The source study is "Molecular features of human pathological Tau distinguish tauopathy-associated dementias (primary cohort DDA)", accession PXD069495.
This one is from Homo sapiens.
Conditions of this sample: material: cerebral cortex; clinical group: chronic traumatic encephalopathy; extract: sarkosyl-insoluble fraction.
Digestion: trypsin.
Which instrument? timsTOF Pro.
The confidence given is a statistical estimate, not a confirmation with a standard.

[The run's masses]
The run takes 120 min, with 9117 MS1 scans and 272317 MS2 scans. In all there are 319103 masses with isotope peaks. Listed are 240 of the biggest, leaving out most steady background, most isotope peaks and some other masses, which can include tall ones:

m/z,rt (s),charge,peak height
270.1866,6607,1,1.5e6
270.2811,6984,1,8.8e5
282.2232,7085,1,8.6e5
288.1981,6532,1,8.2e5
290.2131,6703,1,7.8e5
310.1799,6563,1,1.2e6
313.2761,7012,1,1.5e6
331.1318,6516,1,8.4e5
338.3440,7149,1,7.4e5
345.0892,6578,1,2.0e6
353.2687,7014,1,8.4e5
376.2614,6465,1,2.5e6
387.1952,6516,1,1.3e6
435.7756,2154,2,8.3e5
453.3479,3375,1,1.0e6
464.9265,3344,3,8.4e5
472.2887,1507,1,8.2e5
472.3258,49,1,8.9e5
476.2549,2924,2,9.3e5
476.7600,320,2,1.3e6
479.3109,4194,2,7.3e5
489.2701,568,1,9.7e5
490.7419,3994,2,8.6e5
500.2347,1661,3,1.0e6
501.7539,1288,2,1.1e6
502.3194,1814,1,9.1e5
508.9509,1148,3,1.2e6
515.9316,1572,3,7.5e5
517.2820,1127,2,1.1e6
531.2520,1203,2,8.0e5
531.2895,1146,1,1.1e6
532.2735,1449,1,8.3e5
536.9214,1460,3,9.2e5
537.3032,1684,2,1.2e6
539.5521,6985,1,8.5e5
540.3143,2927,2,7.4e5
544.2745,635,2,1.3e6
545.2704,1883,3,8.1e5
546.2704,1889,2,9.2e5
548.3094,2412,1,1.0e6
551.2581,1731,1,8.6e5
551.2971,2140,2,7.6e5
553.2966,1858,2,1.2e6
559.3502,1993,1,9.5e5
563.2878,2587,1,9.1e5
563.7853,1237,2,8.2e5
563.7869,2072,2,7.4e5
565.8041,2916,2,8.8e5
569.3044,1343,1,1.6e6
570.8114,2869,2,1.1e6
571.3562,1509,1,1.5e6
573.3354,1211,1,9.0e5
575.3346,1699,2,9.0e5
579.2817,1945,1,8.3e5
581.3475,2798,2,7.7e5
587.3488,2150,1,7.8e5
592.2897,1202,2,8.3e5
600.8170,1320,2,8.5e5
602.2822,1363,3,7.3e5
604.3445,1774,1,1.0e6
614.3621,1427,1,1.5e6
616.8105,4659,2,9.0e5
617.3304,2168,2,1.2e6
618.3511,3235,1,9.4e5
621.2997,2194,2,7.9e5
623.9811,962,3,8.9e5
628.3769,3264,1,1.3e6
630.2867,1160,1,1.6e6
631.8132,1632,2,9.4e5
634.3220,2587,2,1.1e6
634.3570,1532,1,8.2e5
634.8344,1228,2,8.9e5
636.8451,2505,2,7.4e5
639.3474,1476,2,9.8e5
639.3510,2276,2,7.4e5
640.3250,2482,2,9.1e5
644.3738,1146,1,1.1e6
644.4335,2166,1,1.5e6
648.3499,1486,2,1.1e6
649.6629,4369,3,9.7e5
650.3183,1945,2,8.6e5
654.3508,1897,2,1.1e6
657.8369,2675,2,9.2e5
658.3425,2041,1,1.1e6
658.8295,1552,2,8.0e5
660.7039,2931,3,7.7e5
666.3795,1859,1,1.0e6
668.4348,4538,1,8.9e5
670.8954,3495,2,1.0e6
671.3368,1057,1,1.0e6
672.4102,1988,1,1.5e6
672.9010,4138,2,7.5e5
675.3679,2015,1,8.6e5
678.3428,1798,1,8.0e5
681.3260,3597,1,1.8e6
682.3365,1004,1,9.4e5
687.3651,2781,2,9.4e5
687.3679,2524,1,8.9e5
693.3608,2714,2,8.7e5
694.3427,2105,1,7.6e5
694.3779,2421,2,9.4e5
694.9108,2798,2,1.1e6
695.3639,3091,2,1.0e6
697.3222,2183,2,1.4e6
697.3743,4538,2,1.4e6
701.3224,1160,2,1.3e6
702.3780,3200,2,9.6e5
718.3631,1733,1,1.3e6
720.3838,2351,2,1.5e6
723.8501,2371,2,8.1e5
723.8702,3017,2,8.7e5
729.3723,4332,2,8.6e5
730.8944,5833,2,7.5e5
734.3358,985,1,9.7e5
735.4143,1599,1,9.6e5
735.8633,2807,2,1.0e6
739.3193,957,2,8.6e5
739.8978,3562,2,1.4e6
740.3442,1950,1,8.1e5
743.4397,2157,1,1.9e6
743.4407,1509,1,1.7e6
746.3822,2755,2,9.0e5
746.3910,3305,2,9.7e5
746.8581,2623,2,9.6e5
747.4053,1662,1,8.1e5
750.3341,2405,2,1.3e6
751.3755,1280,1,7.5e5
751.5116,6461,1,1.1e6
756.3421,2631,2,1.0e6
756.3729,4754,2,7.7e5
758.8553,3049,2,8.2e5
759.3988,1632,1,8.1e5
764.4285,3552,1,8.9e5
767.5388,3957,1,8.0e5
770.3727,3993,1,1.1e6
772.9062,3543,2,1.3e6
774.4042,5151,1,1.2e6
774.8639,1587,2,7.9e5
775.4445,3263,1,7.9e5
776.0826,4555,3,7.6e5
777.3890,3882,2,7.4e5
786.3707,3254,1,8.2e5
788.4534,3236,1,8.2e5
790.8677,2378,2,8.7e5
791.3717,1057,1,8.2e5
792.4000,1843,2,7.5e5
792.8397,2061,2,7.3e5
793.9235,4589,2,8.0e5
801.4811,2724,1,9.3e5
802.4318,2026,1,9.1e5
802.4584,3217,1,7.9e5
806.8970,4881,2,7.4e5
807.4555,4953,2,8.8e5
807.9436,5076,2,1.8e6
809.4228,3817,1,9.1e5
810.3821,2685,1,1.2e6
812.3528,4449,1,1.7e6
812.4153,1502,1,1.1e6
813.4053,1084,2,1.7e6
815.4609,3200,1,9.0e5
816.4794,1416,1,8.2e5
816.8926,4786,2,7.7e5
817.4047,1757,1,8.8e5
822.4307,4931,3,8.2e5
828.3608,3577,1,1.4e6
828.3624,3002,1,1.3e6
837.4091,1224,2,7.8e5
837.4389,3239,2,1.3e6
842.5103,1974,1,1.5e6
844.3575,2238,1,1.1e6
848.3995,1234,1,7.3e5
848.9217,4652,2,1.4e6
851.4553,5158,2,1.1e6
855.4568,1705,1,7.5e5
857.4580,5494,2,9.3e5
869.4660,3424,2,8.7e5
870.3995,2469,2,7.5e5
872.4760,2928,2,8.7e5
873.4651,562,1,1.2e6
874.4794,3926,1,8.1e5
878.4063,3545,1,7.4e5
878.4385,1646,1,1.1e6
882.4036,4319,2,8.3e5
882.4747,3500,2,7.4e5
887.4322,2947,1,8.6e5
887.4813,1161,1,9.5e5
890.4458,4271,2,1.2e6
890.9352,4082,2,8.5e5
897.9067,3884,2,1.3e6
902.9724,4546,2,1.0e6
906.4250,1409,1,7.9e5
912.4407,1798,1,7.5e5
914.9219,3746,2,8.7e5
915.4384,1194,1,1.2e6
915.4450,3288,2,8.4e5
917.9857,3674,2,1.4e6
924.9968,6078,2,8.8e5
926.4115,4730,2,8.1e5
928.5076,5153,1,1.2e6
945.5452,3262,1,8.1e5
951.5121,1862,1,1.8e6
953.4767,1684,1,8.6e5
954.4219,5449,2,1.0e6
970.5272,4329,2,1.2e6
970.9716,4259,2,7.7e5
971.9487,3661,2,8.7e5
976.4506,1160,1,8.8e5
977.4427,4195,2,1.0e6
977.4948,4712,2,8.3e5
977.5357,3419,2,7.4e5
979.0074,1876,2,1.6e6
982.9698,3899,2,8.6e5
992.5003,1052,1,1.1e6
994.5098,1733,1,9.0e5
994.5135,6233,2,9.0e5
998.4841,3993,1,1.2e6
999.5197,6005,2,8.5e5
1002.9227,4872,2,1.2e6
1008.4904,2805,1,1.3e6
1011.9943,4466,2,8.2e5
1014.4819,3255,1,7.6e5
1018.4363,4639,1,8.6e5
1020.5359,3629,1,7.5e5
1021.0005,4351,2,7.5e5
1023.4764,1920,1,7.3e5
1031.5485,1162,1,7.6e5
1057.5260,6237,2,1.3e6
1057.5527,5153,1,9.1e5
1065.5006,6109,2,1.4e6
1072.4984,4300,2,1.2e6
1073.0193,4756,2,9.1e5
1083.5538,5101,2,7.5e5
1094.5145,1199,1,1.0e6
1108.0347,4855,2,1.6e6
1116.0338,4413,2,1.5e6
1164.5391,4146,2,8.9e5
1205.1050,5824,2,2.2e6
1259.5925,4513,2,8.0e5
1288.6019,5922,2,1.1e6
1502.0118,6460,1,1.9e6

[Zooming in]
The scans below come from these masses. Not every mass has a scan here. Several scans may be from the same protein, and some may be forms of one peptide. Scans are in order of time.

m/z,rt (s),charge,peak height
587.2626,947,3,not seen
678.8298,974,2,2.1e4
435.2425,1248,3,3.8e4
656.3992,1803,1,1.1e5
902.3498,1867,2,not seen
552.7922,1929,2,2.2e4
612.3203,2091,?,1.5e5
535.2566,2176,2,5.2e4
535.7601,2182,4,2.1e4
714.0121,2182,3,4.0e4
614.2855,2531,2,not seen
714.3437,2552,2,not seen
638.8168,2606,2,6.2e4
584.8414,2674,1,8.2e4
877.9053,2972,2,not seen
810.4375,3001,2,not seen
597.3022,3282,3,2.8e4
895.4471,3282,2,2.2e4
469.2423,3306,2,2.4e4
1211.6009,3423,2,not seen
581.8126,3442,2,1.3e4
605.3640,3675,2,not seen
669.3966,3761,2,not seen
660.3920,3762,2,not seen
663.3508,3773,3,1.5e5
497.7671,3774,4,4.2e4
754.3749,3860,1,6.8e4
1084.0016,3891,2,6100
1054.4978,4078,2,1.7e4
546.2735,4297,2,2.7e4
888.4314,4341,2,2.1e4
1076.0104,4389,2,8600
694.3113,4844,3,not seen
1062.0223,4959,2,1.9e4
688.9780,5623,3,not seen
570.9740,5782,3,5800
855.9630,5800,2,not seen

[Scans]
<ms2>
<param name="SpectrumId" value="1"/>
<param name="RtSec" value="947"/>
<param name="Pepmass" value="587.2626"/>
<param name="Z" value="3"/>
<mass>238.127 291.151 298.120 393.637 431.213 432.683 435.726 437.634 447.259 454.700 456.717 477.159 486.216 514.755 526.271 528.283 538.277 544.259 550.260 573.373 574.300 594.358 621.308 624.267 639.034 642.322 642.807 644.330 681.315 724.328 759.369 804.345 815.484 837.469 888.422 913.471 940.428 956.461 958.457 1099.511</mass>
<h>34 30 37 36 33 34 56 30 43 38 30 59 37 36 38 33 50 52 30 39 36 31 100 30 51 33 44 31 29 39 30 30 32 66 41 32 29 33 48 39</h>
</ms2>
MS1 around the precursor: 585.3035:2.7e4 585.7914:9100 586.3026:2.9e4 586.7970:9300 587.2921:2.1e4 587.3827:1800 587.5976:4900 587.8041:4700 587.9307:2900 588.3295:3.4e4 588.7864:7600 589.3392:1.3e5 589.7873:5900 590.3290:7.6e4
Rank 1: C(pam)QC(pam)PSAAAQHC(pam)VNSK - strong, 90%
Annotation:
| m/z | ion |
|---|---|
| 447.259 | y(4) |
| 621.308 | y(5) |
| 514.755 | y(9)^2 |
| 1099.511 | y(10) |
| 550.260 | y(10)^2 |
| 642.322 | y(12)^2 |
| 477.159 | b(3) |
| 940.428 | y(8)-17 |

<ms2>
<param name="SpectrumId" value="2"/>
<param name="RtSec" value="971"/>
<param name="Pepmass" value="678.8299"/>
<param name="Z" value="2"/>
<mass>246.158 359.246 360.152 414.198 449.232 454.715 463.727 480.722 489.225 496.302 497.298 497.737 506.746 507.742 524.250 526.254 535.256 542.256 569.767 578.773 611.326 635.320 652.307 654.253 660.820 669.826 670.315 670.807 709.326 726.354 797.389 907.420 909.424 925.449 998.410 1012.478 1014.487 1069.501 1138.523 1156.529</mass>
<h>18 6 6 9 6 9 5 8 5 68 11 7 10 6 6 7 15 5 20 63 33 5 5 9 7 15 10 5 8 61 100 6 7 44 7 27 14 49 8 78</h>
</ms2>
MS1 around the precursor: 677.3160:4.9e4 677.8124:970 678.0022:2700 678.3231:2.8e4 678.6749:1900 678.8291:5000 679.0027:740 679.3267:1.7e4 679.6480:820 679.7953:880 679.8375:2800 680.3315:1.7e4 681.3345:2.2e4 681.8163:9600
Rank 1: SLSGSQADDHIAR - very strong, 99%
Annotation:
| m/z | ion |
|---|---|
| 246.158 | y(2) |
| 359.246 | y(3) |
| 496.302 | y(4) |
| 611.326 | y(5) |
| 726.354 | y(6) |
| 797.389 | y(7) |
| 925.449 | y(8) |
| 1012.478 | y(9) |
| 506.746 | y(9)^2 |
| 1069.501 | y(10) |
| 535.256 | y(10)^2 |
| 1156.529 | y(11) |
| 578.773 | y(11)^2 |
| 635.320 | y(12)^2 |
| 998.410 | b(10) |
| 709.326 | y(6)-17 |
| 454.715 | y(8)-17^2 |
| 497.737 | y(9)-18^2 |
| 526.254 | y(10)-18^2 |
| 1138.523 | y(11)-18 |
| 569.767 | y(11)-18^2 |
| 414.198 | b(5)-18 |
| 542.256 | b(6)-18 |
| 669.826 | precursor-18^2 |
| 670.315 | precursor-17^2 |
| 360.152 | int(SGSQ) |

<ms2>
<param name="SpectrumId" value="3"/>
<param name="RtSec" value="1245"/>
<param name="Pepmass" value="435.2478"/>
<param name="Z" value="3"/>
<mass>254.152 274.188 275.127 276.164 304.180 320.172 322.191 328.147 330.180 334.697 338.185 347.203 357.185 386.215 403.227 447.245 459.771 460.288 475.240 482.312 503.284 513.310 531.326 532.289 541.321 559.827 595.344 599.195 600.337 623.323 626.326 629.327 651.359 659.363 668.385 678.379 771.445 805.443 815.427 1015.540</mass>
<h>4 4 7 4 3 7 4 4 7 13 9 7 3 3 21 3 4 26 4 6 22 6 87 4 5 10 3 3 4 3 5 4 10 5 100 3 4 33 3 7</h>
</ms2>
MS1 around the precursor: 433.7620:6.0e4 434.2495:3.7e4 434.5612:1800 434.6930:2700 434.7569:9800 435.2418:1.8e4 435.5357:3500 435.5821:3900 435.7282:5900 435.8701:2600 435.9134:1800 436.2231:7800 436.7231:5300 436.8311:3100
Rank 1: NAISIHHALATR - very strong, 99%
Annotation:
| m/z | ion |
|---|---|
| 276.164 | y(2) |
| 347.203 | y(3) |
| 460.288 | y(4) |
| 531.326 | y(5) |
| 668.385 | y(6) |
| 334.697 | y(6)^2 |
| 805.443 | y(7) |
| 403.227 | y(7)^2 |
| 459.771 | y(8)^2 |
| 503.284 | y(9)^2 |
| 559.827 | y(10)^2 |
| 595.344 | y(11)^2 |
| 330.180 | y(3)-17 |
| 513.310 | y(5)-18 |
| 651.359 | y(6)-17 |
| 275.127 | int(HH) |
| 320.172 | int(SIH-18) |
| 338.185 | int(SIH) |
| 475.240 | int(SIHH) |

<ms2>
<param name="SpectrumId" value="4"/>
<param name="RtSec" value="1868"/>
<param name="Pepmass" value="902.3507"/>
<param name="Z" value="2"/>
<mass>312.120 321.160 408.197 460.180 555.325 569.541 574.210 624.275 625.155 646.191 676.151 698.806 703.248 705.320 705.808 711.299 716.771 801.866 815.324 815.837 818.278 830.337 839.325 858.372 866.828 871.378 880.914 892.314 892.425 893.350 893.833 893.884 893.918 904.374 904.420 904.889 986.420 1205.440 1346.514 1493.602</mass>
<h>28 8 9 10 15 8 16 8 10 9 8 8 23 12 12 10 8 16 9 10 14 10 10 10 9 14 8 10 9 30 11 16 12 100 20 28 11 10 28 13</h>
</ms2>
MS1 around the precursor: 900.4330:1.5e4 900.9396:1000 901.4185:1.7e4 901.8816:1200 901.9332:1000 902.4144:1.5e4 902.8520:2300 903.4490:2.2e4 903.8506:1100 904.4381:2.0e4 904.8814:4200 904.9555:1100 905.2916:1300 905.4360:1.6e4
Rank 1: C(pam)HFDEDQFSSESC(pam)K - very strong, 99%
Annotation:
| m/z | ion |
|---|---|
| 321.160 | y(2) |
| 408.197 | y(3) |
| 624.275 | y(5) |
| 711.299 | y(6) |
| 858.372 | y(7) |
| 986.420 | y(8) |
| 815.324 | y(13)^2 |
| 574.210 | b(4) |
| 703.248 | b(5) |
| 818.278 | b(6) |
| 893.350 | precursor-18^2 |
| 893.833 | precursor-17^2 |

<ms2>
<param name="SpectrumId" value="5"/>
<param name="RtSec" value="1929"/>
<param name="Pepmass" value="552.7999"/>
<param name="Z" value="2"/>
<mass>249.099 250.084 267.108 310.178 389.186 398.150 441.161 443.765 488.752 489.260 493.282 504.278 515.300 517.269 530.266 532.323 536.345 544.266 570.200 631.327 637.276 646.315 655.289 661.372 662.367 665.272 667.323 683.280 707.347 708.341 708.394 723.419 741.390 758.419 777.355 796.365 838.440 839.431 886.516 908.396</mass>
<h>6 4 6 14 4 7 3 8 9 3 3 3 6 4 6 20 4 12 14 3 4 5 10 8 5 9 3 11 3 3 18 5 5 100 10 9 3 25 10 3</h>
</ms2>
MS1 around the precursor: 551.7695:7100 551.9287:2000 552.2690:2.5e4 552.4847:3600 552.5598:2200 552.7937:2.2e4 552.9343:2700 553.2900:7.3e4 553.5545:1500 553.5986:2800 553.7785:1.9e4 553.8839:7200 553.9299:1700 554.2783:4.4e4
Rank 1: MKSPETKQR - moderate, 65%; else MSKPETKQR - very weak, 25%
Two adjacent residues could be the other way round.
Annotation, assuming the first:
| m/z | ion |
|---|---|
| 532.323 | y(4) |
| 661.372 | y(5) |
| 758.419 | y(6) |
| 515.300 | y(4)-17 |
| 741.390 | y(6)-17 |
Further peaks fit a co-eluting peptide: EHMGDILYK, 2+, precursor 553.27. Ions: b(2) 267.108, y(2) 310.178, b(3) 398.150, y(4) 536.345, b(5) 570.200, b(6) 683.280, y(6) 708.394, b(7) 796.365, y(7) 839.431

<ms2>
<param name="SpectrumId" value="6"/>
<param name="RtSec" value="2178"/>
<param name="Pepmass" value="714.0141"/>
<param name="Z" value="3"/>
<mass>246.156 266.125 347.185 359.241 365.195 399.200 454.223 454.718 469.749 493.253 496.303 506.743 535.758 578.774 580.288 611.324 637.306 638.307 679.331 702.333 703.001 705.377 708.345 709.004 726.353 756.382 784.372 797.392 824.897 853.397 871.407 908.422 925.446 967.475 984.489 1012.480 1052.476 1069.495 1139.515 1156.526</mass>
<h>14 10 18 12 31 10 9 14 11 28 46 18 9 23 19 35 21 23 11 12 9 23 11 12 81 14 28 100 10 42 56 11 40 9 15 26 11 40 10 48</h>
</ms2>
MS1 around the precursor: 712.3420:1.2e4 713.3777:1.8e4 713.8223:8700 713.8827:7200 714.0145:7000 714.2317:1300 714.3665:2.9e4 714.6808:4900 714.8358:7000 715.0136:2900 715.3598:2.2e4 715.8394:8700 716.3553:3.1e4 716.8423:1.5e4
Against scan 2, the neutral mass is about 783.38 Da heavier. Recurring here: scan 2's y(6), y(7), y(8), y(9), y(9)^2, y(10), y(11) and y(11)^2.
Rank 1: NLHQSGFSLSGSQADDHIAR - very strong, 99%
Annotation:
| m/z | ion |
|---|---|
| 246.156 | y(2) |
| 359.241 | y(3) |
| 496.303 | y(4) |
| 611.324 | y(5) |
| 726.353 | y(6) |
| 797.392 | y(7) |
| 399.200 | y(7)^2 |
| 925.446 | y(8) |
| 1012.480 | y(9) |
| 506.743 | y(9)^2 |
| 1069.495 | y(10) |
| 1156.526 | y(11) |
| 578.774 | y(11)^2 |
| 365.195 | b(3) |
| 493.253 | b(4) |
| 580.288 | b(5) |
| 637.306 | b(6) |
| 784.372 | b(7) |
| 871.407 | b(8) |
| 984.489 | b(9) |
| 908.422 | y(8)-17 |
| 454.223 | y(8)-18^2 |
| 454.718 | y(8)-17^2 |
| 1052.476 | y(10)-17 |
| 1139.515 | y(11)-17 |
| 347.185 | b(3)-18 |
| 853.397 | b(8)-18 |
| 967.475 | b(9)-17 |
| 756.382 | a(7) |
| 708.345 | precursor-17^3 |
| 266.125 | int(HQ) |

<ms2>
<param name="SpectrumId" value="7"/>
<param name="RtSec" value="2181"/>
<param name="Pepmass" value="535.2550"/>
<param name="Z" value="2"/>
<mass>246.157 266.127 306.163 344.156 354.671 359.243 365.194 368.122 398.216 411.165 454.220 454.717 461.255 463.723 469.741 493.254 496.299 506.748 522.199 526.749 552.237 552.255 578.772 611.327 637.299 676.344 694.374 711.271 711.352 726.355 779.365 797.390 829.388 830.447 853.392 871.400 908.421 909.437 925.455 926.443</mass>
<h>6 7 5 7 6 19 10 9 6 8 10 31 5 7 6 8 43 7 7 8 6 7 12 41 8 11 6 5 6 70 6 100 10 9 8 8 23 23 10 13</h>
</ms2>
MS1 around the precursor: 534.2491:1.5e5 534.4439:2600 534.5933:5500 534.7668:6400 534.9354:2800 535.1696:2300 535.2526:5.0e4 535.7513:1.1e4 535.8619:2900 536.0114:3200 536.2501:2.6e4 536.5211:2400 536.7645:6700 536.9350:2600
Against scan 2, the neutral mass is about 287.15 Da lighter. Recurring here: scan 2's y(2), y(3), y(4), y(5), y(6), y(7), y(8) and y(9)^2. Shifted by that mass: that scan's b(10) to 711.271 (b(7) here).
Rank 1: GSQADDHIAR - very strong, 99%
Annotation:
| m/z | ion |
|---|---|
| 246.157 | y(2) |
| 359.243 | y(3) |
| 496.299 | y(4) |
| 611.327 | y(5) |
| 306.163 | y(5)^2 |
| 726.355 | y(6) |
| 797.390 | y(7) |
| 925.455 | y(8) |
| 506.748 | y(9)^2 |
| 344.156 | b(4) |
| 711.271 | b(7) |
| 354.671 | y(6)-18^2 |
| 779.365 | y(7)-18 |
| 908.421 | y(8)-17 |
| 454.220 | y(8)-18^2 |
| 454.717 | y(8)-17^2 |
| 526.749 | precursor-17^2 |
| 368.122 | int(DDH) |

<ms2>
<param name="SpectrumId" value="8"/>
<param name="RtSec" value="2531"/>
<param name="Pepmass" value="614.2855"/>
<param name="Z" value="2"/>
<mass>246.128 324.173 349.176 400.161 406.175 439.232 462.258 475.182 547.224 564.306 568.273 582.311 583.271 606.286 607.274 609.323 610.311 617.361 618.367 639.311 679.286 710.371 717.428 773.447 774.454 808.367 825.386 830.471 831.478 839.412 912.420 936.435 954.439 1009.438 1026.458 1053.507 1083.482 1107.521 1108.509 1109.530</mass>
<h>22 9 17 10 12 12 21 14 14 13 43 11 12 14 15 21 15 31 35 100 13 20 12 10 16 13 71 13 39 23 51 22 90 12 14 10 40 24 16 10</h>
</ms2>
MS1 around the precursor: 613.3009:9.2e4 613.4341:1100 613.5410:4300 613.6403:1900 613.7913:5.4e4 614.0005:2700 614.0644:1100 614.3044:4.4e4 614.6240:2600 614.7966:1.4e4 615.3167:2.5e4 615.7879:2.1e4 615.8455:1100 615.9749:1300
Rank 1: C(pam)VDETFLDSK - very strong, 99%
Annotation:
| m/z | ion |
|---|---|
| 462.258 | y(4) |
| 609.323 | y(5) |
| 710.371 | y(6) |
| 839.412 | y(7) |
| 954.439 | y(8) |
| 1053.507 | y(9) |
| 936.435 | y(8)-18 |
| 246.128 | a(2) |

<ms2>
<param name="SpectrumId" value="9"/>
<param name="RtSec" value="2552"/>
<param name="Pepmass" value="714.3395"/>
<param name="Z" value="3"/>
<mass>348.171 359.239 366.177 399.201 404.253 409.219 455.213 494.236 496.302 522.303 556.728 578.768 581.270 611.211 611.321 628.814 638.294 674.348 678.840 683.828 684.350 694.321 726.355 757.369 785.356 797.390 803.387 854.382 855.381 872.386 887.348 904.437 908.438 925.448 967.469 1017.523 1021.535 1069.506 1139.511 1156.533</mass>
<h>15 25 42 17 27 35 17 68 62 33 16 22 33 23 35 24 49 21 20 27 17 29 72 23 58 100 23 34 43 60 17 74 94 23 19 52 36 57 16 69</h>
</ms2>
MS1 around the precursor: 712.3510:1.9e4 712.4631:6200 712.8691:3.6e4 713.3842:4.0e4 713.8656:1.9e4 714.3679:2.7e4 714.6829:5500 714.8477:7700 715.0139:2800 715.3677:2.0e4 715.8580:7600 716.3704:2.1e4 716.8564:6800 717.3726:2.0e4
Against scan 6, the neutral mass is about 0.98 Da heavier. Recurring here: scan 6's y(5), y(6), y(7), y(7)^2, y(8), y(10), y(11) and y(11)^2. Moved by the same mass: scan 6's b(3) to 366.177, b(4) to 494.236, b(5) to 581.270, b(6) to 638.294, b(7) to 785.356.
Rank 1: N(deam)LHQSGFSLSGSQADDHIAR - very strong, 98%
Annotation:
| m/z | ion |
|---|---|
| 359.239 | y(3) |
| 496.302 | y(4) |
| 611.321 | y(5) |
| 726.355 | y(6) |
| 797.390 | y(7) |
| 399.201 | y(7)^2 |
| 925.448 | y(8) |
| 1069.506 | y(10) |
| 1156.533 | y(11) |
| 578.768 | y(11)^2 |
| 678.840 | y(13)^2 |
| 366.177 | b(3) |
| 494.236 | b(4) |
| 581.270 | b(5) |
| 638.294 | b(6) |
| 785.356 | b(7) |
| 872.386 | b(8) |
| 908.438 | y(8)-17 |
| 1139.511 | y(11)-17 |
| 348.171 | b(3)-18 |
| 854.382 | b(8)-18 |
| 967.469 | b(9)-18 |

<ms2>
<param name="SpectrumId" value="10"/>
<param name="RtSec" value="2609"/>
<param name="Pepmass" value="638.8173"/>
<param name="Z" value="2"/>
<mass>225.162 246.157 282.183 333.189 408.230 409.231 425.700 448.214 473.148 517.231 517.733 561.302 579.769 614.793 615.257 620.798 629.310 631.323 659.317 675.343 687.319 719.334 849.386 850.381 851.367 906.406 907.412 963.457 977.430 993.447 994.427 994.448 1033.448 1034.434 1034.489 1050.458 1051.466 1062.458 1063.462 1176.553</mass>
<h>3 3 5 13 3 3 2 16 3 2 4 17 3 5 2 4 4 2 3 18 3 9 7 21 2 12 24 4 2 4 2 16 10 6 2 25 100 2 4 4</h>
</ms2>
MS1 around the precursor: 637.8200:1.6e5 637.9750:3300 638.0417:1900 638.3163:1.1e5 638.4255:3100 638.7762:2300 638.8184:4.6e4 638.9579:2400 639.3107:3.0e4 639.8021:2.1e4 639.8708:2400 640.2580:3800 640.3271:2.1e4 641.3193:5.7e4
Rank 1: ELALMGETQER - strong, 90%
Annotation:
| m/z | ion |
|---|---|
| 719.334 | y(6) |
| 850.381 | y(7) |
| 963.457 | y(8) |
| 1034.489 | y(9) |

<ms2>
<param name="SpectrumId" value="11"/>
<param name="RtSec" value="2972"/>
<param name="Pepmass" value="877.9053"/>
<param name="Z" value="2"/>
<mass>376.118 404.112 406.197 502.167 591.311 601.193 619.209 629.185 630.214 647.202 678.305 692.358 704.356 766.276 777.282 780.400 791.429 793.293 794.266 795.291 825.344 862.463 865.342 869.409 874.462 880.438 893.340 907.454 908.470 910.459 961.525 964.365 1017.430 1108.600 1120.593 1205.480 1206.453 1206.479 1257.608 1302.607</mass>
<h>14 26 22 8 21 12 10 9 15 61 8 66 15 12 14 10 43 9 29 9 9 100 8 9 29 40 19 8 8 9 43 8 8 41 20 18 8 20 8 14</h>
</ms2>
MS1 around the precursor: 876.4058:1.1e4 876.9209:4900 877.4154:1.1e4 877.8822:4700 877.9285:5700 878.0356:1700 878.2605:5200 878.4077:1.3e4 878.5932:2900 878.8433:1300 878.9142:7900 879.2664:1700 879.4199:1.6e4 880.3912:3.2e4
Rank 1: (fo)-MDENEFVAVTSTNAAK - very weak, 35%; else other - moderate, 65%
Annotation:
| m/z | ion |
|---|---|
| 591.311 | y(6) |
| 692.358 | y(7) |
| 791.429 | y(8) |
| 862.463 | y(9) |
| 961.525 | y(10) |
| 1108.600 | y(11) |
| 404.112 | b(3) |
| 647.202 | b(5) |
| 794.266 | b(6) |
| 893.340 | b(7) |
| 964.365 | b(8) |
| 629.185 | b(5)-18 |
| 376.118 | a(3) |
| 766.276 | a(6) |
| 865.342 | a(7) |

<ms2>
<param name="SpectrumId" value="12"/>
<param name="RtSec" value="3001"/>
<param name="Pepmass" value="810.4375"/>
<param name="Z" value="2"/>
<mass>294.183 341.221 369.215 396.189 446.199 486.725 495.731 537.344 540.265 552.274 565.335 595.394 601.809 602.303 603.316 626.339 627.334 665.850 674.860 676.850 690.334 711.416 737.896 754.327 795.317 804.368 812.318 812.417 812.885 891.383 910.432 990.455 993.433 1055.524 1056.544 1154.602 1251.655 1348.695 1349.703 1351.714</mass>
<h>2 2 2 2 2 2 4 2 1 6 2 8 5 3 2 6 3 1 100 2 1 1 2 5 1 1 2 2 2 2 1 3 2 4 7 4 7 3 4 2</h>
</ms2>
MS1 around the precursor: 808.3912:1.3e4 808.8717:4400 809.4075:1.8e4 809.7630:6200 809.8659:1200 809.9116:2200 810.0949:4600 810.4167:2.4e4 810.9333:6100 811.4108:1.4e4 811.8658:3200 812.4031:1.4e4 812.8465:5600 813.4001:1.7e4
Rank 1: VTAPC(pam)TPLRGPPSPR - weak, 40%; else other - weak, 60%
Annotation:
| m/z | ion |
|---|---|
| 1251.655 | y(11) |
| 626.339 | y(11)^2 |
| 369.215 | b(4) |
| 1348.695 | b(13) |
| 674.860 | b(13)^2 |
| 665.850 | b(13)-18^2 |
| 341.221 | a(4) |
| 1349.703 | b(13) isotope |

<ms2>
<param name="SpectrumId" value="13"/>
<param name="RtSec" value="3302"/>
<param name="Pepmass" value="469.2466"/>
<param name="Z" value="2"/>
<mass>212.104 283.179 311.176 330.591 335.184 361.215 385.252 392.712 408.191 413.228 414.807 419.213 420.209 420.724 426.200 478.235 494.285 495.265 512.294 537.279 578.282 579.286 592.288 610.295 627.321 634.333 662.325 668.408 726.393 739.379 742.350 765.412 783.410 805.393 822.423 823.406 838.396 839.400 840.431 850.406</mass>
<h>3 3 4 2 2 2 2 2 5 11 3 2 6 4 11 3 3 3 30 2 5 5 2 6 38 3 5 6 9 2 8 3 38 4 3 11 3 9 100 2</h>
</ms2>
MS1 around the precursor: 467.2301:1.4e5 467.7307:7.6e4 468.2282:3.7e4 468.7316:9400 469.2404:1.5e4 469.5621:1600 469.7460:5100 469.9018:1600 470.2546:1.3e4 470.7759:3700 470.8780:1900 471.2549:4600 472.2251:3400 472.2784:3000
Rank 1: PGGVDVHTR - very strong, 99%
Annotation:
| m/z | ion |
|---|---|
| 413.228 | y(3) |
| 512.294 | y(4) |
| 627.321 | y(5) |
| 726.393 | y(6) |
| 783.410 | y(7) |
| 840.431 | y(8) |
| 420.724 | y(8)^2 |
| 212.104 | b(3) |
| 311.176 | b(4) |
| 426.200 | b(5) |
| 662.325 | b(7) |
| 494.285 | y(4)-18 |
| 495.265 | y(4)-17 |
| 610.295 | y(5)-17 |
| 765.412 | y(7)-18 |
| 822.423 | y(8)-18 |
| 823.406 | y(8)-17 |
| 408.191 | b(5)-18 |
| 283.179 | a(4) |
| 634.333 | a(7) |

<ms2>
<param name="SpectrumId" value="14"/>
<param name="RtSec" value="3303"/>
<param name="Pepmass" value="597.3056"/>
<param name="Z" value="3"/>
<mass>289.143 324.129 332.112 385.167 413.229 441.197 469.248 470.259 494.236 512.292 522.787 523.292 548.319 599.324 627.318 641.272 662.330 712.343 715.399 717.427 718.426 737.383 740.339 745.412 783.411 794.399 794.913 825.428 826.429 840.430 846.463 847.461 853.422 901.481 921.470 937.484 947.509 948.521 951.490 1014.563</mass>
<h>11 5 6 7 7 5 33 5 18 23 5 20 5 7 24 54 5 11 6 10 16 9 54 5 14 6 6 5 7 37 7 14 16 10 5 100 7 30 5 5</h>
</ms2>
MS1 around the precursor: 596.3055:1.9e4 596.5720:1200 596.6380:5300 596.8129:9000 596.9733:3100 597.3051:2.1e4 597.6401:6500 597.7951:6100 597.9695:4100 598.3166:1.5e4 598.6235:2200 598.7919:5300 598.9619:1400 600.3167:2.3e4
Compared with scan 13, this peptide measures about 852.42 Da heavier. Shared peaks include that scan's y(3), y(4), y(5), y(7) and y(8).
Rank 1: DAHGLM(ox)VLPGGVDVHTR - very strong, 99%
Annotation:
| m/z | ion |
|---|---|
| 413.229 | y(3) |
| 512.292 | y(4) |
| 627.318 | y(5) |
| 783.411 | y(7) |
| 840.430 | y(8) |
| 937.484 | y(9) |
| 469.248 | y(9)^2 |
| 324.129 | b(3) |
| 494.236 | b(5) |
| 641.272 | b(6) |
| 740.339 | b(7) |
| 853.422 | b(8) |
| 712.343 | a(7) |
| 825.428 | a(8) |

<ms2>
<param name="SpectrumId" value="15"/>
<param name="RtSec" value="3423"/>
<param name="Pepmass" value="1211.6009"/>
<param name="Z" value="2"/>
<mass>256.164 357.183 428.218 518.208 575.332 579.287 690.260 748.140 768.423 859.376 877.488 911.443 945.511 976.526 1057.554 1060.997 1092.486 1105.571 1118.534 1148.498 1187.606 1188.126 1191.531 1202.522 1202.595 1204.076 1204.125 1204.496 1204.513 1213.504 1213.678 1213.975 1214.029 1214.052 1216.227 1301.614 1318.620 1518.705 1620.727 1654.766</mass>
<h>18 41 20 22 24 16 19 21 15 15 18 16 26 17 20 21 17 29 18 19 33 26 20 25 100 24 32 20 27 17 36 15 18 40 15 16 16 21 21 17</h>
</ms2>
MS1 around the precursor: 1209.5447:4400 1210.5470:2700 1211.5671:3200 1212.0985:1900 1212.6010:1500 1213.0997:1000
Rank 1: DLGALAQVHAEN(deam)GDIVEEEQKR - weak, 55%; else other - weak, 45%
Annotation:
| m/z | ion |
|---|---|
| 1202.595 | y(10) |
| 1654.766 | y(14) |
| 357.183 | b(4) |
| 768.423 | b(8) |
| 976.526 | b(10) |
| 1105.571 | b(11) |

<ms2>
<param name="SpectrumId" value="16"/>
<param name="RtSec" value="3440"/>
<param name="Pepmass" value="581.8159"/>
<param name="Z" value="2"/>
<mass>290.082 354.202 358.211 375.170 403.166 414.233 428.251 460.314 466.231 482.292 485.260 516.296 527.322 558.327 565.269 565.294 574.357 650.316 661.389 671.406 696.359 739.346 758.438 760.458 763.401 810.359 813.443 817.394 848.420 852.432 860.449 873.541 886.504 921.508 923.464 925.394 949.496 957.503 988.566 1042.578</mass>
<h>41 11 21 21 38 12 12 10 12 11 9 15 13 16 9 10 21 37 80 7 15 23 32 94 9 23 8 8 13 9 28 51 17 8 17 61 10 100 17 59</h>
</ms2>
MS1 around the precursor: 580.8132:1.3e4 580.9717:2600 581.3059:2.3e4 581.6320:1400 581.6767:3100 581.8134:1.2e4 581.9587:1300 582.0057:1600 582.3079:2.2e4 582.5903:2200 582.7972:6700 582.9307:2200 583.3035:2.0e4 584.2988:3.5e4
Rank 1: C(pam)DIVSNLISK - very strong, 99%
Annotation:
| m/z | ion |
|---|---|
| 460.314 | y(4) |
| 574.357 | y(5) |
| 661.389 | y(6) |
| 760.458 | y(7) |
| 873.541 | y(8) |
| 988.566 | y(9) |
| 290.082 | b(2) |
| 403.166 | b(3) |
| 375.170 | a(3) |
| 414.233 | int(IVSN) |
| 428.251 | int(SNLI) |

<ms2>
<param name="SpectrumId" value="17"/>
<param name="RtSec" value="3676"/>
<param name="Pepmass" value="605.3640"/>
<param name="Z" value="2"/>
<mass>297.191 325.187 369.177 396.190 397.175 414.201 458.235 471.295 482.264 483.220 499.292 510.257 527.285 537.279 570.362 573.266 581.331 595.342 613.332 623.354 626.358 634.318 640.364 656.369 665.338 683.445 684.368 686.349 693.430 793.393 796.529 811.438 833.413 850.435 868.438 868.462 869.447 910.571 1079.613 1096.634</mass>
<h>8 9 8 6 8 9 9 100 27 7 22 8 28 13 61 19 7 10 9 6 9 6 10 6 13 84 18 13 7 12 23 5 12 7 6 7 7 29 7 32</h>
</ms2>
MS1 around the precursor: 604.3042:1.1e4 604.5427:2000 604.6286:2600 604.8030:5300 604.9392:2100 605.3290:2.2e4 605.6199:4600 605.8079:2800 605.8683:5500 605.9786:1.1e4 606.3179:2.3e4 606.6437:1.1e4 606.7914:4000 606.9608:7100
Rank 1: IGENLIVPGGIK - very strong, 99%
Annotation:
| m/z | ion |
|---|---|
| 471.295 | y(5) |
| 570.362 | y(6) |
| 683.445 | y(7) |
| 796.529 | y(8) |
| 910.571 | y(9) |
| 1096.634 | y(11) |
| 414.201 | b(4) |
| 527.285 | b(5) |
| 640.364 | b(6) |
| 1079.613 | y(11)-17 |
| 396.190 | b(4)-18 |
| 397.175 | b(4)-17 |
| 510.257 | b(5)-17 |
| 325.187 | int(PGGI) |

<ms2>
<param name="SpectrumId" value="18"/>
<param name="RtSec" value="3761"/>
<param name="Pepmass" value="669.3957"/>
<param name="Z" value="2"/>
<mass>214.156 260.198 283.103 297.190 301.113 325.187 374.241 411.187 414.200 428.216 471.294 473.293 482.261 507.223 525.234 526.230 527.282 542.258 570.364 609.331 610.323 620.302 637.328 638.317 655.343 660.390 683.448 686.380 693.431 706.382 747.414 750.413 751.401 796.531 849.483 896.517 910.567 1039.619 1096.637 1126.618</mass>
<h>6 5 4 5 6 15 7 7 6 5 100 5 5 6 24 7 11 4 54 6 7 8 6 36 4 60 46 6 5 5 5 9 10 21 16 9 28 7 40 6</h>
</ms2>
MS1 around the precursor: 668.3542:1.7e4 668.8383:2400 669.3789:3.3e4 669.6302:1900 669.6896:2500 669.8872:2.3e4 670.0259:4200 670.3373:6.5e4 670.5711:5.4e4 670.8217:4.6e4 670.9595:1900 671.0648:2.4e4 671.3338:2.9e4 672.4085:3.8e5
Against scan 17, the neutral mass is about 128.06 Da heavier. The peaks in common include that scan's y(5), y(6), y(7), y(8), y(9) and y(11). Shifted by that mass: that scan's b(4) to 542.258 (b(5) here), b(5) to 655.343 (b(6) here).
Rank 1: QIGENLIVPGGIK - very strong, 99%
Annotation:
| m/z | ion |
|---|---|
| 260.198 | y(2) |
| 374.241 | y(4) |
| 471.294 | y(5) |
| 570.364 | y(6) |
| 683.448 | y(7) |
| 796.531 | y(8) |
| 910.567 | y(9) |
| 1039.619 | y(10) |
| 1096.637 | y(11) |
| 428.216 | b(4) |
| 542.258 | b(5) |
| 655.343 | b(6) |
| 411.187 | b(4)-17 |
| 525.234 | b(5)-17 |
| 637.328 | b(6)-18 |
| 638.317 | b(6)-17 |
| 750.413 | b(7)-18 |
| 751.401 | b(7)-17 |
| 849.483 | b(8)-18 |
| 214.156 | a(2) |
| 660.390 | precursor-18^2 |
| 283.103 | int(GEN-18) |
| 301.113 | int(GEN) |
| 325.187 | int(PGGI) |
| 414.200 | int(IGEN) |

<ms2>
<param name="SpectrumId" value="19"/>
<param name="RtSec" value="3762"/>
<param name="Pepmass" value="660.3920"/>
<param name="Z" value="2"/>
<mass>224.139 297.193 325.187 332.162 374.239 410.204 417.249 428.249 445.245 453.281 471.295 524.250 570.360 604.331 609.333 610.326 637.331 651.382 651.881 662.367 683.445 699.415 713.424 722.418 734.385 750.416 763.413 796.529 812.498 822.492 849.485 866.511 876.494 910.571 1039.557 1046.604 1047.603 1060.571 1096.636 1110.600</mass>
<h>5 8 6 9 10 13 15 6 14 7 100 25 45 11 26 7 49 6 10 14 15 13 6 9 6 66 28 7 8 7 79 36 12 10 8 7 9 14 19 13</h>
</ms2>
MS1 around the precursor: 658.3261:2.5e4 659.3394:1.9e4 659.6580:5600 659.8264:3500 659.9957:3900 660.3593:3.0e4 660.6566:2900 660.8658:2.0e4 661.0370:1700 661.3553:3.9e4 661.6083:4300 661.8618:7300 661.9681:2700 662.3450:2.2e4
Rank 1: QIGE(-h2o)NLIVPGGIK - very weak, 25%; else other - moderate, 75%
Annotation:
| m/z | ion |
|---|---|
| 374.239 | y(4) |
| 471.295 | y(5) |
| 570.360 | y(6) |
| 683.445 | y(7) |
| 796.529 | y(8) |
| 910.571 | y(9) |
| 410.204 | b(4) |
| 524.250 | b(5) |
| 637.331 | b(6) |
| 750.416 | b(7) |
| 849.485 | b(8) |
| 1060.571 | b(11) |
| 224.139 | b(2)-18 |
| 609.333 | a(6) |
| 722.418 | a(7) |
| 651.382 | precursor-18^2 |
| 651.881 | precursor-17^2 |
| 325.187 | int(PGGI) |

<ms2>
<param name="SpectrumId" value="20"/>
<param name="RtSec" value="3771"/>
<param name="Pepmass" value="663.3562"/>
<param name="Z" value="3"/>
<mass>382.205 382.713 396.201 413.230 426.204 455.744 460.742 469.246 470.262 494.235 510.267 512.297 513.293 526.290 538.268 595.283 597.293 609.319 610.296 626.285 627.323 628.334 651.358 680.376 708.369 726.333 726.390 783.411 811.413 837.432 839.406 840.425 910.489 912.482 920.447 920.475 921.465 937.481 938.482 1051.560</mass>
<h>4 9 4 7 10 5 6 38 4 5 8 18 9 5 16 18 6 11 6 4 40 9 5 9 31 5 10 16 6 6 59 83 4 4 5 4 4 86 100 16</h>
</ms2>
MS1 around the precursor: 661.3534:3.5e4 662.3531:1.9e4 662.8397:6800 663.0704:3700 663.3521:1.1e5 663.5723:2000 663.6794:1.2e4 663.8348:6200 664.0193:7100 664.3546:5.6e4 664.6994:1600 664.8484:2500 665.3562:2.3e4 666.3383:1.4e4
Against scan 13, the neutral mass is about 1050.57 Da heavier. Recurring here: scan 13's y(3), y(4), y(5), y(6), y(7) and y(8).
Rank 1: TIDAHGLMVLPGGVDVHTR - very strong, 99%
Annotation:
| m/z | ion |
|---|---|
| 413.230 | y(3) |
| 512.297 | y(4) |
| 627.323 | y(5) |
| 726.390 | y(6) |
| 783.411 | y(7) |
| 840.425 | y(8) |
| 937.481 | y(9) |
| 469.246 | y(9)^2 |
| 538.268 | b(5) |
| 595.283 | b(6) |
| 708.369 | b(7) |
| 839.406 | b(8) |
| 938.482 | b(9) |
| 1051.560 | b(10) |
| 526.290 | b(10)^2 |
| 396.201 | y(3)-17 |
| 609.319 | y(5)-18 |
| 610.296 | y(5)-17 |
| 920.447 | y(9)-17 |
| 920.475 | b(9)-18 |
| 460.742 | b(9)-18^2 |
| 510.267 | a(5) |
| 680.376 | a(7) |
| 811.413 | a(8) |

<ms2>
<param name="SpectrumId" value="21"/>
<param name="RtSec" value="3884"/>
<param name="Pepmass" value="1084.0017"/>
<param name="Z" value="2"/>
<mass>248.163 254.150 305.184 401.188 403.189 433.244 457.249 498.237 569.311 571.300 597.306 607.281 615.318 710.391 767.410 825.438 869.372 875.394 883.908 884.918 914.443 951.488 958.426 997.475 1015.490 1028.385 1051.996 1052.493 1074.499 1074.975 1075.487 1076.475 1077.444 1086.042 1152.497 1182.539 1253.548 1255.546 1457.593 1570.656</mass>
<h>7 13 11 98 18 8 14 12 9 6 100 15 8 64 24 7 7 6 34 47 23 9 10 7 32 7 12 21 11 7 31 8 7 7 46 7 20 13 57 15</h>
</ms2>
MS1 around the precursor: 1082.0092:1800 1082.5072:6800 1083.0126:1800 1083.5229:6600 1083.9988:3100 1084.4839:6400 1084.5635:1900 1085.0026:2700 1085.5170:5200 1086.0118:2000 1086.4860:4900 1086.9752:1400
Rank 1: (fo)-LQMPVLGM(ox)TPADDFC(pam)QGTK - strong, 90%
Annotation:
| m/z | ion |
|---|---|
| 248.163 | y(2) |
| 305.184 | y(3) |
| 433.244 | y(4) |
| 607.281 | y(5) |
| 869.372 | y(7) |
| 1152.497 | y(10) |
| 1253.548 | y(11) |
| 1457.593 | y(13) |
| 1570.656 | y(14) |
| 883.908 | y(16)^2 |
| 401.188 | b(3) |
| 498.237 | b(4) |
| 597.306 | b(5) |
| 710.391 | b(6) |
| 767.410 | b(7) |
| 914.443 | b(8) |
| 1015.490 | b(9) |
| 875.394 | y(16)-17^2 |
| 997.475 | b(9)-18 |
| 569.311 | a(5) |
| 1051.996 | precursor-64^2 |
| 1074.975 | precursor-18^2 |
| 1075.487 | precursor-17^2 |
| 615.318 | int(PVLGM(ox)T) |
| 1052.493 | precursor-64^2 isotope |

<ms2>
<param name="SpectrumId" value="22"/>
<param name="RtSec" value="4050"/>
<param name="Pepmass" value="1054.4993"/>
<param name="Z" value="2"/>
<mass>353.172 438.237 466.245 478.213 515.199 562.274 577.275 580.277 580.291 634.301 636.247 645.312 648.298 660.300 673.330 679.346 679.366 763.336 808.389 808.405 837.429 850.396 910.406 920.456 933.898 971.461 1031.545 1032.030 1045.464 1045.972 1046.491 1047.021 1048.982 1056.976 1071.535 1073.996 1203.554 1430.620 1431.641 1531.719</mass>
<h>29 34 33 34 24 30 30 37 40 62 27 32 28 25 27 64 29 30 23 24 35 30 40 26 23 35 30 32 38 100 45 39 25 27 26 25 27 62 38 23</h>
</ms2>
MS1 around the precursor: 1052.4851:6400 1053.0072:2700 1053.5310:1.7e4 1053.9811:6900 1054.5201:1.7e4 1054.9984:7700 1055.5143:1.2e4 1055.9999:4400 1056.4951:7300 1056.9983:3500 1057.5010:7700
Rank 1: THNLNVEYNIFEGVEC(pam)R - very strong, 98%
Annotation:
| m/z | ion |
|---|---|
| 478.213 | y(3) |
| 577.275 | y(4) |
| 634.301 | y(5) |
| 763.336 | y(6) |
| 910.406 | y(7) |
| 466.245 | b(4) |
| 580.277 | b(5) |
| 679.346 | b(6) |
| 808.389 | b(7) |
| 971.461 | b(8) |
| 673.330 | b(11)^2 |
| 1531.719 | b(13) |
| 562.274 | b(5)-18 |
| 1045.972 | precursor-17^2 |

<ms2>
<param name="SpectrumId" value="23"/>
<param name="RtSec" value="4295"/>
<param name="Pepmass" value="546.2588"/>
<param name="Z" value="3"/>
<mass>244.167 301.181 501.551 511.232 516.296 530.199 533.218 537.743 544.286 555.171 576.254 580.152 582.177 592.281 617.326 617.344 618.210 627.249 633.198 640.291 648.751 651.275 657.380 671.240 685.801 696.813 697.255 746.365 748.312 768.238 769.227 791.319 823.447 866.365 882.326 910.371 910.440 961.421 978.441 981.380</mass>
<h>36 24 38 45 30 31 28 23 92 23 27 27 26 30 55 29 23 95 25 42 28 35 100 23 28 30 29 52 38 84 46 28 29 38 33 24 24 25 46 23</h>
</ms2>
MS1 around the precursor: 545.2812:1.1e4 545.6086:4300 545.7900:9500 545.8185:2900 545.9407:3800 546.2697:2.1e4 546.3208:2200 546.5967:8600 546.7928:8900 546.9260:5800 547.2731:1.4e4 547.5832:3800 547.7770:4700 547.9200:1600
Rank 1: VAVGSDADLVIWNPK + an iron(III) ion in place of three protons (+52.911 Da) (site open) - weak, 40%; else other - weak, 60%
Annotation:
| m/z | ion |
|---|---|
| 244.167 | y(2) |
| 544.286 | y(4) |
| 657.380 | y(5) |
| 582.177 | b(6) |
| 768.238 | b(8) |

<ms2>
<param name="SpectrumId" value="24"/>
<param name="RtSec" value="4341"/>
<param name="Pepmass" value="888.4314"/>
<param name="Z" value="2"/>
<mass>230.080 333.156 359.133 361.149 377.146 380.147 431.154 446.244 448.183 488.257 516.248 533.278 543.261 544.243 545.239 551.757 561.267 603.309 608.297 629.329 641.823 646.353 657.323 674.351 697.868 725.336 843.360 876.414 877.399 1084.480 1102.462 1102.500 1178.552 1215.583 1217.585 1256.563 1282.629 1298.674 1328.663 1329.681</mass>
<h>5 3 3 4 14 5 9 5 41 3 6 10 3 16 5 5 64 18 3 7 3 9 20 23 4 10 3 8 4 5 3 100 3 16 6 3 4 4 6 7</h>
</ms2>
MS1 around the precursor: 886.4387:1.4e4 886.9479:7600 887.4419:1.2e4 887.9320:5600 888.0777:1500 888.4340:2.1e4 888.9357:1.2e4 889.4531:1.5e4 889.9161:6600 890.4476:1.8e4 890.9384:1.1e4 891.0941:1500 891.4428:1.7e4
Rank 1: DNFALIPEGTN(deam)GIEER - strong, 85%; else other - very weak, 15%
Annotation:
| m/z | ion |
|---|---|
| 603.309 | y(5) |
| 876.414 | y(8) |
| 1102.500 | y(10) |
| 551.757 | y(10)^2 |
| 1215.583 | y(11) |
| 608.297 | y(11)^2 |
| 1328.663 | y(12) |
| 230.080 | b(2) |
| 377.146 | b(3) |
| 448.183 | b(4) |
| 561.267 | b(5) |
| 674.351 | b(6) |
| 1084.480 | y(10)-18 |
| 359.133 | b(3)-18 |
| 431.154 | b(4)-17 |
| 543.261 | b(5)-18 |
| 544.243 | b(5)-17 |
| 657.323 | b(6)-17 |
| 646.353 | a(6) |
| 333.156 | int(NFA) |

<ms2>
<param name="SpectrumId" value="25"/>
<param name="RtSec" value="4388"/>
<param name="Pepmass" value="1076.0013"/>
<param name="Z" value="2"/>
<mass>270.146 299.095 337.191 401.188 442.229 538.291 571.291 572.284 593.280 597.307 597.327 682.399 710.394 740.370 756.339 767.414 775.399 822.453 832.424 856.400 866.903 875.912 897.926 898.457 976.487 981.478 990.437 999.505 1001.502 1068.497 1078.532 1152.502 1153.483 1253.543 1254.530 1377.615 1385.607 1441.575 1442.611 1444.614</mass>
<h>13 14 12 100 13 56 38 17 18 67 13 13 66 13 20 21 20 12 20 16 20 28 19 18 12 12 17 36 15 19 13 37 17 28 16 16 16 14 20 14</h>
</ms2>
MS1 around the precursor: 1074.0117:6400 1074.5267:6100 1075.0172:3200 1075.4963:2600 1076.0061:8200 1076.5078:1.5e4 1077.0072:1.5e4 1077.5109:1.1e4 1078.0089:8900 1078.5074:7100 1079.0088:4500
Rank 1: (fo)-LQMPVLGMTPADDFC(pam)QGTK - weak, 40%; else other - weak, 60%
Annotation:
| m/z | ion |
|---|---|
| 1152.502 | y(10) |
| 1253.543 | y(11) |
| 875.912 | y(16)^2 |
| 270.146 | b(2) |
| 401.188 | b(3) |
| 597.307 | b(5) |
| 710.394 | b(6) |
| 767.414 | b(7) |
| 898.457 | b(8) |
| 999.505 | b(9) |
| 866.903 | y(16)-18^2 |
| 682.399 | a(6) |

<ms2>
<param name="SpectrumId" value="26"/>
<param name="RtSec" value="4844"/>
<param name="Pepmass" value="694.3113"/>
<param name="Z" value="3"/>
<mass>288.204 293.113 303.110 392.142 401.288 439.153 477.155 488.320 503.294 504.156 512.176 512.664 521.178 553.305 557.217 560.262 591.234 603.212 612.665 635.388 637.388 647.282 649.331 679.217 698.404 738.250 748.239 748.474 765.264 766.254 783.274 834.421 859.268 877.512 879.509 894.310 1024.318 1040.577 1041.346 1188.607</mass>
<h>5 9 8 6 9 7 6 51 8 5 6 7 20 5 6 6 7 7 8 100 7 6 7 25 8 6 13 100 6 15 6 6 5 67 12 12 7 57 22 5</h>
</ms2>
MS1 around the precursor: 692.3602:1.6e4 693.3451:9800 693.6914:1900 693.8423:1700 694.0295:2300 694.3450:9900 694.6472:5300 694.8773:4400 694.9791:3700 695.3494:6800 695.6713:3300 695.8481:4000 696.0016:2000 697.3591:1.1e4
Rank 1: C(pam)QC(pam)SDSQM(ox)YEIFSIIR - very strong, 99%
Annotation:
| m/z | ion |
|---|---|
| 288.204 | y(2) |
| 401.288 | y(3) |
| 488.320 | y(4) |
| 635.388 | y(5) |
| 748.474 | y(6) |
| 877.512 | y(7) |
| 1040.577 | y(8) |
| 303.110 | b(2) |
| 477.155 | b(3) |
| 679.217 | b(5) |
| 766.254 | b(6) |
| 894.310 | b(7) |
| 1041.346 | b(8) |
| 649.331 | y(10)-18^2 |
| 748.239 | b(6)-18 |
| 1024.318 | b(8)-17 |
| 293.113 | int(YE) |

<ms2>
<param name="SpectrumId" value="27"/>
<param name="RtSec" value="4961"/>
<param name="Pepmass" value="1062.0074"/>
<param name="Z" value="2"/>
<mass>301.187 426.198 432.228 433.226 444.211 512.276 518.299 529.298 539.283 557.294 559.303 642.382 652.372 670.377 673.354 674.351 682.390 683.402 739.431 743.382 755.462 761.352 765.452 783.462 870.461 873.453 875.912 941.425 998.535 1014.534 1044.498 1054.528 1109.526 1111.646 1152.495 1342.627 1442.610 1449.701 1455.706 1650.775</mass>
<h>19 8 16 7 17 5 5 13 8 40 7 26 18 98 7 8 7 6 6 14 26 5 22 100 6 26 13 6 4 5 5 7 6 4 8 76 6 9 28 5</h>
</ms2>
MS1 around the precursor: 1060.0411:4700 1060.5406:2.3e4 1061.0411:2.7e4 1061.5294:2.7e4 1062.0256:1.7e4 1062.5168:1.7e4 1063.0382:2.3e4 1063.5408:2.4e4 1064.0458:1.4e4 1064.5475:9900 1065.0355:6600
Rank 1: LQMPVLGMTPADDFC(pam)QGTK - strong, 90%
Annotation:
| m/z | ion |
|---|---|
| 1152.495 | y(10) |
| 875.912 | y(16)^2 |
| 941.425 | y(17)^2 |
| 682.390 | b(6) |
| 739.431 | b(7) |
| 870.461 | b(8) |

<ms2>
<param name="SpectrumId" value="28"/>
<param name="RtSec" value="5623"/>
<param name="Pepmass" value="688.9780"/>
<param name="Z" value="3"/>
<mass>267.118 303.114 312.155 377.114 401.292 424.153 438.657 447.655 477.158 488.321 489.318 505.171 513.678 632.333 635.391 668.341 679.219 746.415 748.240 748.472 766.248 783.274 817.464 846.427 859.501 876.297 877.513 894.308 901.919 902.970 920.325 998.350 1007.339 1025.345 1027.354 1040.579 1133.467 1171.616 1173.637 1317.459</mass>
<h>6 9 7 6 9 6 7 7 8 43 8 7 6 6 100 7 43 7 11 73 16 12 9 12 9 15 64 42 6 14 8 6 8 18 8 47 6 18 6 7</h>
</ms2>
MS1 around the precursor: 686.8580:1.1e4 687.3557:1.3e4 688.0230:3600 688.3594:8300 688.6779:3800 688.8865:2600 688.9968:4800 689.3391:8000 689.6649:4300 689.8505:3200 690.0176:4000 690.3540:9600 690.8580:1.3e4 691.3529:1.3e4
Against scan 26, the neutral mass is about 16.00 Da lighter. The peaks in common include that scan's b(6), b(7), y(3), y(4), y(5), y(6), y(7) and y(8). Moved by the same mass: that scan's b(8) to 1025.345.
Rank 1: C(pam)QC(pam)SDSQMYEIFSIIR - very strong, 99%
Annotation:
| m/z | ion |
|---|---|
| 401.292 | y(3) |
| 488.321 | y(4) |
| 635.391 | y(5) |
| 748.472 | y(6) |
| 877.513 | y(7) |
| 1040.579 | y(8) |
| 1171.616 | y(9) |
| 303.114 | b(2) |
| 477.158 | b(3) |
| 679.219 | b(5) |
| 766.248 | b(6) |
| 894.308 | b(7) |
| 1025.345 | b(8) |
| 1317.459 | b(10) |
| 859.501 | y(7)-18 |
| 748.240 | b(6)-18 |
| 876.297 | b(7)-18 |
| 1007.339 | b(8)-18 |
| 377.114 | int(C(pam)SD) |
| 424.153 | int(MYE) |
| 505.171 | int(QC(pam)SD) |

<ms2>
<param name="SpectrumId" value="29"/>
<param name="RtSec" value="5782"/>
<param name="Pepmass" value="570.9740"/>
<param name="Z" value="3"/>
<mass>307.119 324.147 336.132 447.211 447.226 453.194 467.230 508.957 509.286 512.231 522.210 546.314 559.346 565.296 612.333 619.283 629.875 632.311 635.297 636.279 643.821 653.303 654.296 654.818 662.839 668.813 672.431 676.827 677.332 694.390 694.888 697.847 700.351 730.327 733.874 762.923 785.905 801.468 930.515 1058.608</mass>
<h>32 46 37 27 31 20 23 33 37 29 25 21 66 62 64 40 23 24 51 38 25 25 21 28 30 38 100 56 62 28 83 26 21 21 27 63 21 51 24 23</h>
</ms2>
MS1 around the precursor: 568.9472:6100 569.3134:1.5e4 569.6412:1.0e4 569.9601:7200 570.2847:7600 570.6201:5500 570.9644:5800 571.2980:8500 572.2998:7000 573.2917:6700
Rank 1: WHESIKEELEALVK - very strong, 99%
Annotation:
| m/z | ion |
|---|---|
| 559.346 | y(5) |
| 672.431 | y(6) |
| 801.468 | y(7) |
| 930.515 | y(8) |
| 1058.608 | y(9) |
| 629.875 | y(11)^2 |
| 694.390 | y(12)^2 |
| 762.923 | y(13)^2 |
| 324.147 | b(2) |
| 453.194 | b(3) |
| 653.303 | b(5) |
| 676.827 | b(11)^2 |
| 522.210 | b(4)-18 |
| 635.297 | b(5)-18 |
| 447.211 | b(7)-17^2 |
| 632.311 | b(10)-18^2 |
| 565.296 | precursor-17^3 |
| 677.332 | b(11)^2 isotope |

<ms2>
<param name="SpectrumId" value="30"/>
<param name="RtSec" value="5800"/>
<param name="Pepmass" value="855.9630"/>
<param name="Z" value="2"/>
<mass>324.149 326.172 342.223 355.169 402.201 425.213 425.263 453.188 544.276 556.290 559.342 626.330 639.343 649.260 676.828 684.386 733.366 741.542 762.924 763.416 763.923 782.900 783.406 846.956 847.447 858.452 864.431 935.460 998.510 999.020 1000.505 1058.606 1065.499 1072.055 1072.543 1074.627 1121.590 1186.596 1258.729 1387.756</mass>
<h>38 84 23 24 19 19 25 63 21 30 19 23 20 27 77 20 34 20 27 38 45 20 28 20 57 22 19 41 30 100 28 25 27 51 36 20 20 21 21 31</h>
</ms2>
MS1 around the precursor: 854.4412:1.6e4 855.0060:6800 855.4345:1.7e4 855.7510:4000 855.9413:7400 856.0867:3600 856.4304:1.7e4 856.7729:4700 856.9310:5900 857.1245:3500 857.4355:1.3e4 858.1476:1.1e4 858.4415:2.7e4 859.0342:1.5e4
The same neutral mass as scan 29, at another charge and at about the same time. Shared peaks include that scan's b(2), b(3), b(11)^2, y(5), y(9) and y(13)^2.
Rank 1: WHESIKEELEALVK - very strong, 99%
Annotation:
| m/z | ion |
|---|---|
| 559.342 | y(5) |
| 1058.606 | y(9) |
| 1258.729 | y(11) |
| 1387.756 | y(12) |
| 762.924 | y(13)^2 |
| 324.149 | b(2) |
| 453.188 | b(3) |
| 676.828 | b(11)^2 |
| 733.366 | b(12)^2 |
| 782.900 | b(13)^2 |
| 846.956 | precursor-18^2 |
| 847.447 | precursor-17^2 |
| 783.406 | b(13)^2 isotope |

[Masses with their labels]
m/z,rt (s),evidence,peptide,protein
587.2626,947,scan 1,C(pam)QC(pam)PSAAAQHC(pam)VNSK,ITGB8
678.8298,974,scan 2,SLSGSQADDHIAR,DPYSL4
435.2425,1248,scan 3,NAISIHHALATR,PSD
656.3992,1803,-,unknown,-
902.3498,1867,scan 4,C(pam)HFDEDQFSSESC(pam)K,ITGB8
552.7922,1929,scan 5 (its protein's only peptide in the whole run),MKSPETKQR (uncertain),"KMT2E, if the peptide is right (rests on one peptide)"
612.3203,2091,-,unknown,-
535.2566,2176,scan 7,GSQADDHIAR,DPYSL4
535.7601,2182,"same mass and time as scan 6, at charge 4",NLHQSGFSLSGSQADDHIAR,DPYSL4
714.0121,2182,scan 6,NLHQSGFSLSGSQADDHIAR,DPYSL4
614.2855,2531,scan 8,C(pam)VDETFLDSK,ITGB8
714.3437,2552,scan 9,N(deam)LHQSGFSLSGSQADDHIAR,DPYSL4
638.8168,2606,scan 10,ELALMGETQER,PSD
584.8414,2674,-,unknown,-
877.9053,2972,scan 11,(fo)-MDENEFVAVTSTNAAK (only a guess),"DPYSL4, if the peptide is right"
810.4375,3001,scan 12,VTAPC(pam)TPLRGPPSPR (only a guess),"PSD, if the peptide is right"
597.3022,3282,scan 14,DAHGLM(ox)VLPGGVDVHTR,DPYSL4
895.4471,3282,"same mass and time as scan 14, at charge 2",DAHGLM(ox)VLPGGVDVHTR,DPYSL4
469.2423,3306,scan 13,PGGVDVHTR,DPYSL4
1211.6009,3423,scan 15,DLGALAQVHAEN(deam)GDIVEEEQKR (uncertain),"DPYSL4, if the peptide is right"
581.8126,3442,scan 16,C(pam)DIVSNLISK,ITGB8
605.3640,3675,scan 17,IGENLIVPGGIK,DPYSL4
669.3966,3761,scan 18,QIGENLIVPGGIK,DPYSL4
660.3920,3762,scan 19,QIGE(-h2o)NLIVPGGIK (only a guess),"DPYSL4, if the peptide is right"
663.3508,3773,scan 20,TIDAHGLMVLPGGVDVHTR,DPYSL4
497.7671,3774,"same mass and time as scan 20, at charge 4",TIDAHGLMVLPGGVDVHTR,DPYSL4
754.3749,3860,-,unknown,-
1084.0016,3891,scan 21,(fo)-LQMPVLGM(ox)TPADDFC(pam)QGTK,DPYSL4
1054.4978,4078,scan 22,THNLNVEYNIFEGVEC(pam)R,DPYSL4
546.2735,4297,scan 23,"VAVGSDADLVIWNPK and an iron(III) ion in place of three protons (+52.911 Da), position not fixed by the fragments (only a guess)","DPYSL4, if the peptide is right"
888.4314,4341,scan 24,DNFALIPEGTN(deam)GIEER,DPYSL4
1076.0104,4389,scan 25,(fo)-LQMPVLGMTPADDFC(pam)QGTK (only a guess),"DPYSL4, if the peptide is right"
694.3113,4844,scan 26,C(pam)QC(pam)SDSQM(ox)YEIFSIIR,DPYSL4
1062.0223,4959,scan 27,LQMPVLGMTPADDFC(pam)QGTK,DPYSL4
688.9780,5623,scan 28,C(pam)QC(pam)SDSQMYEIFSIIR,DPYSL4
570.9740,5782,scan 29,WHESIKEELEALVK,DPYSL4
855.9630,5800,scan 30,WHESIKEELEALVK,DPYSL4

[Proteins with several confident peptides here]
- Scans 1, 4, 8 and 16: 4 peptides of Integrin beta-8 (ITGB8, P26012). These scans cover residues 83-92, 481-490, 499-512 and 583-597 of its 769 residues.
- Scans 2, 6, 7, 9, 13, 14, 17, 18, 20, 21, 22, 24, 26, 27, 28, 29 and 30: 13 peptides of Dihydropyrimidinase-related protein 4 (DPYSL4, O14531). These scans cover residues 44-94, 144-157, 174-189, 346-361, 424-440 and 533-552 of its 572 residues. Scans 11, 15, 19, 23 and 25 may belong here too.
- Scans 3 and 10: 2 peptides of PH and SEC7 domain-containing protein 1 (PSD, A5PKW4). These scans cover residues 615-625 and 815-826 of its 1024 residues. Scan 12 may belong here too.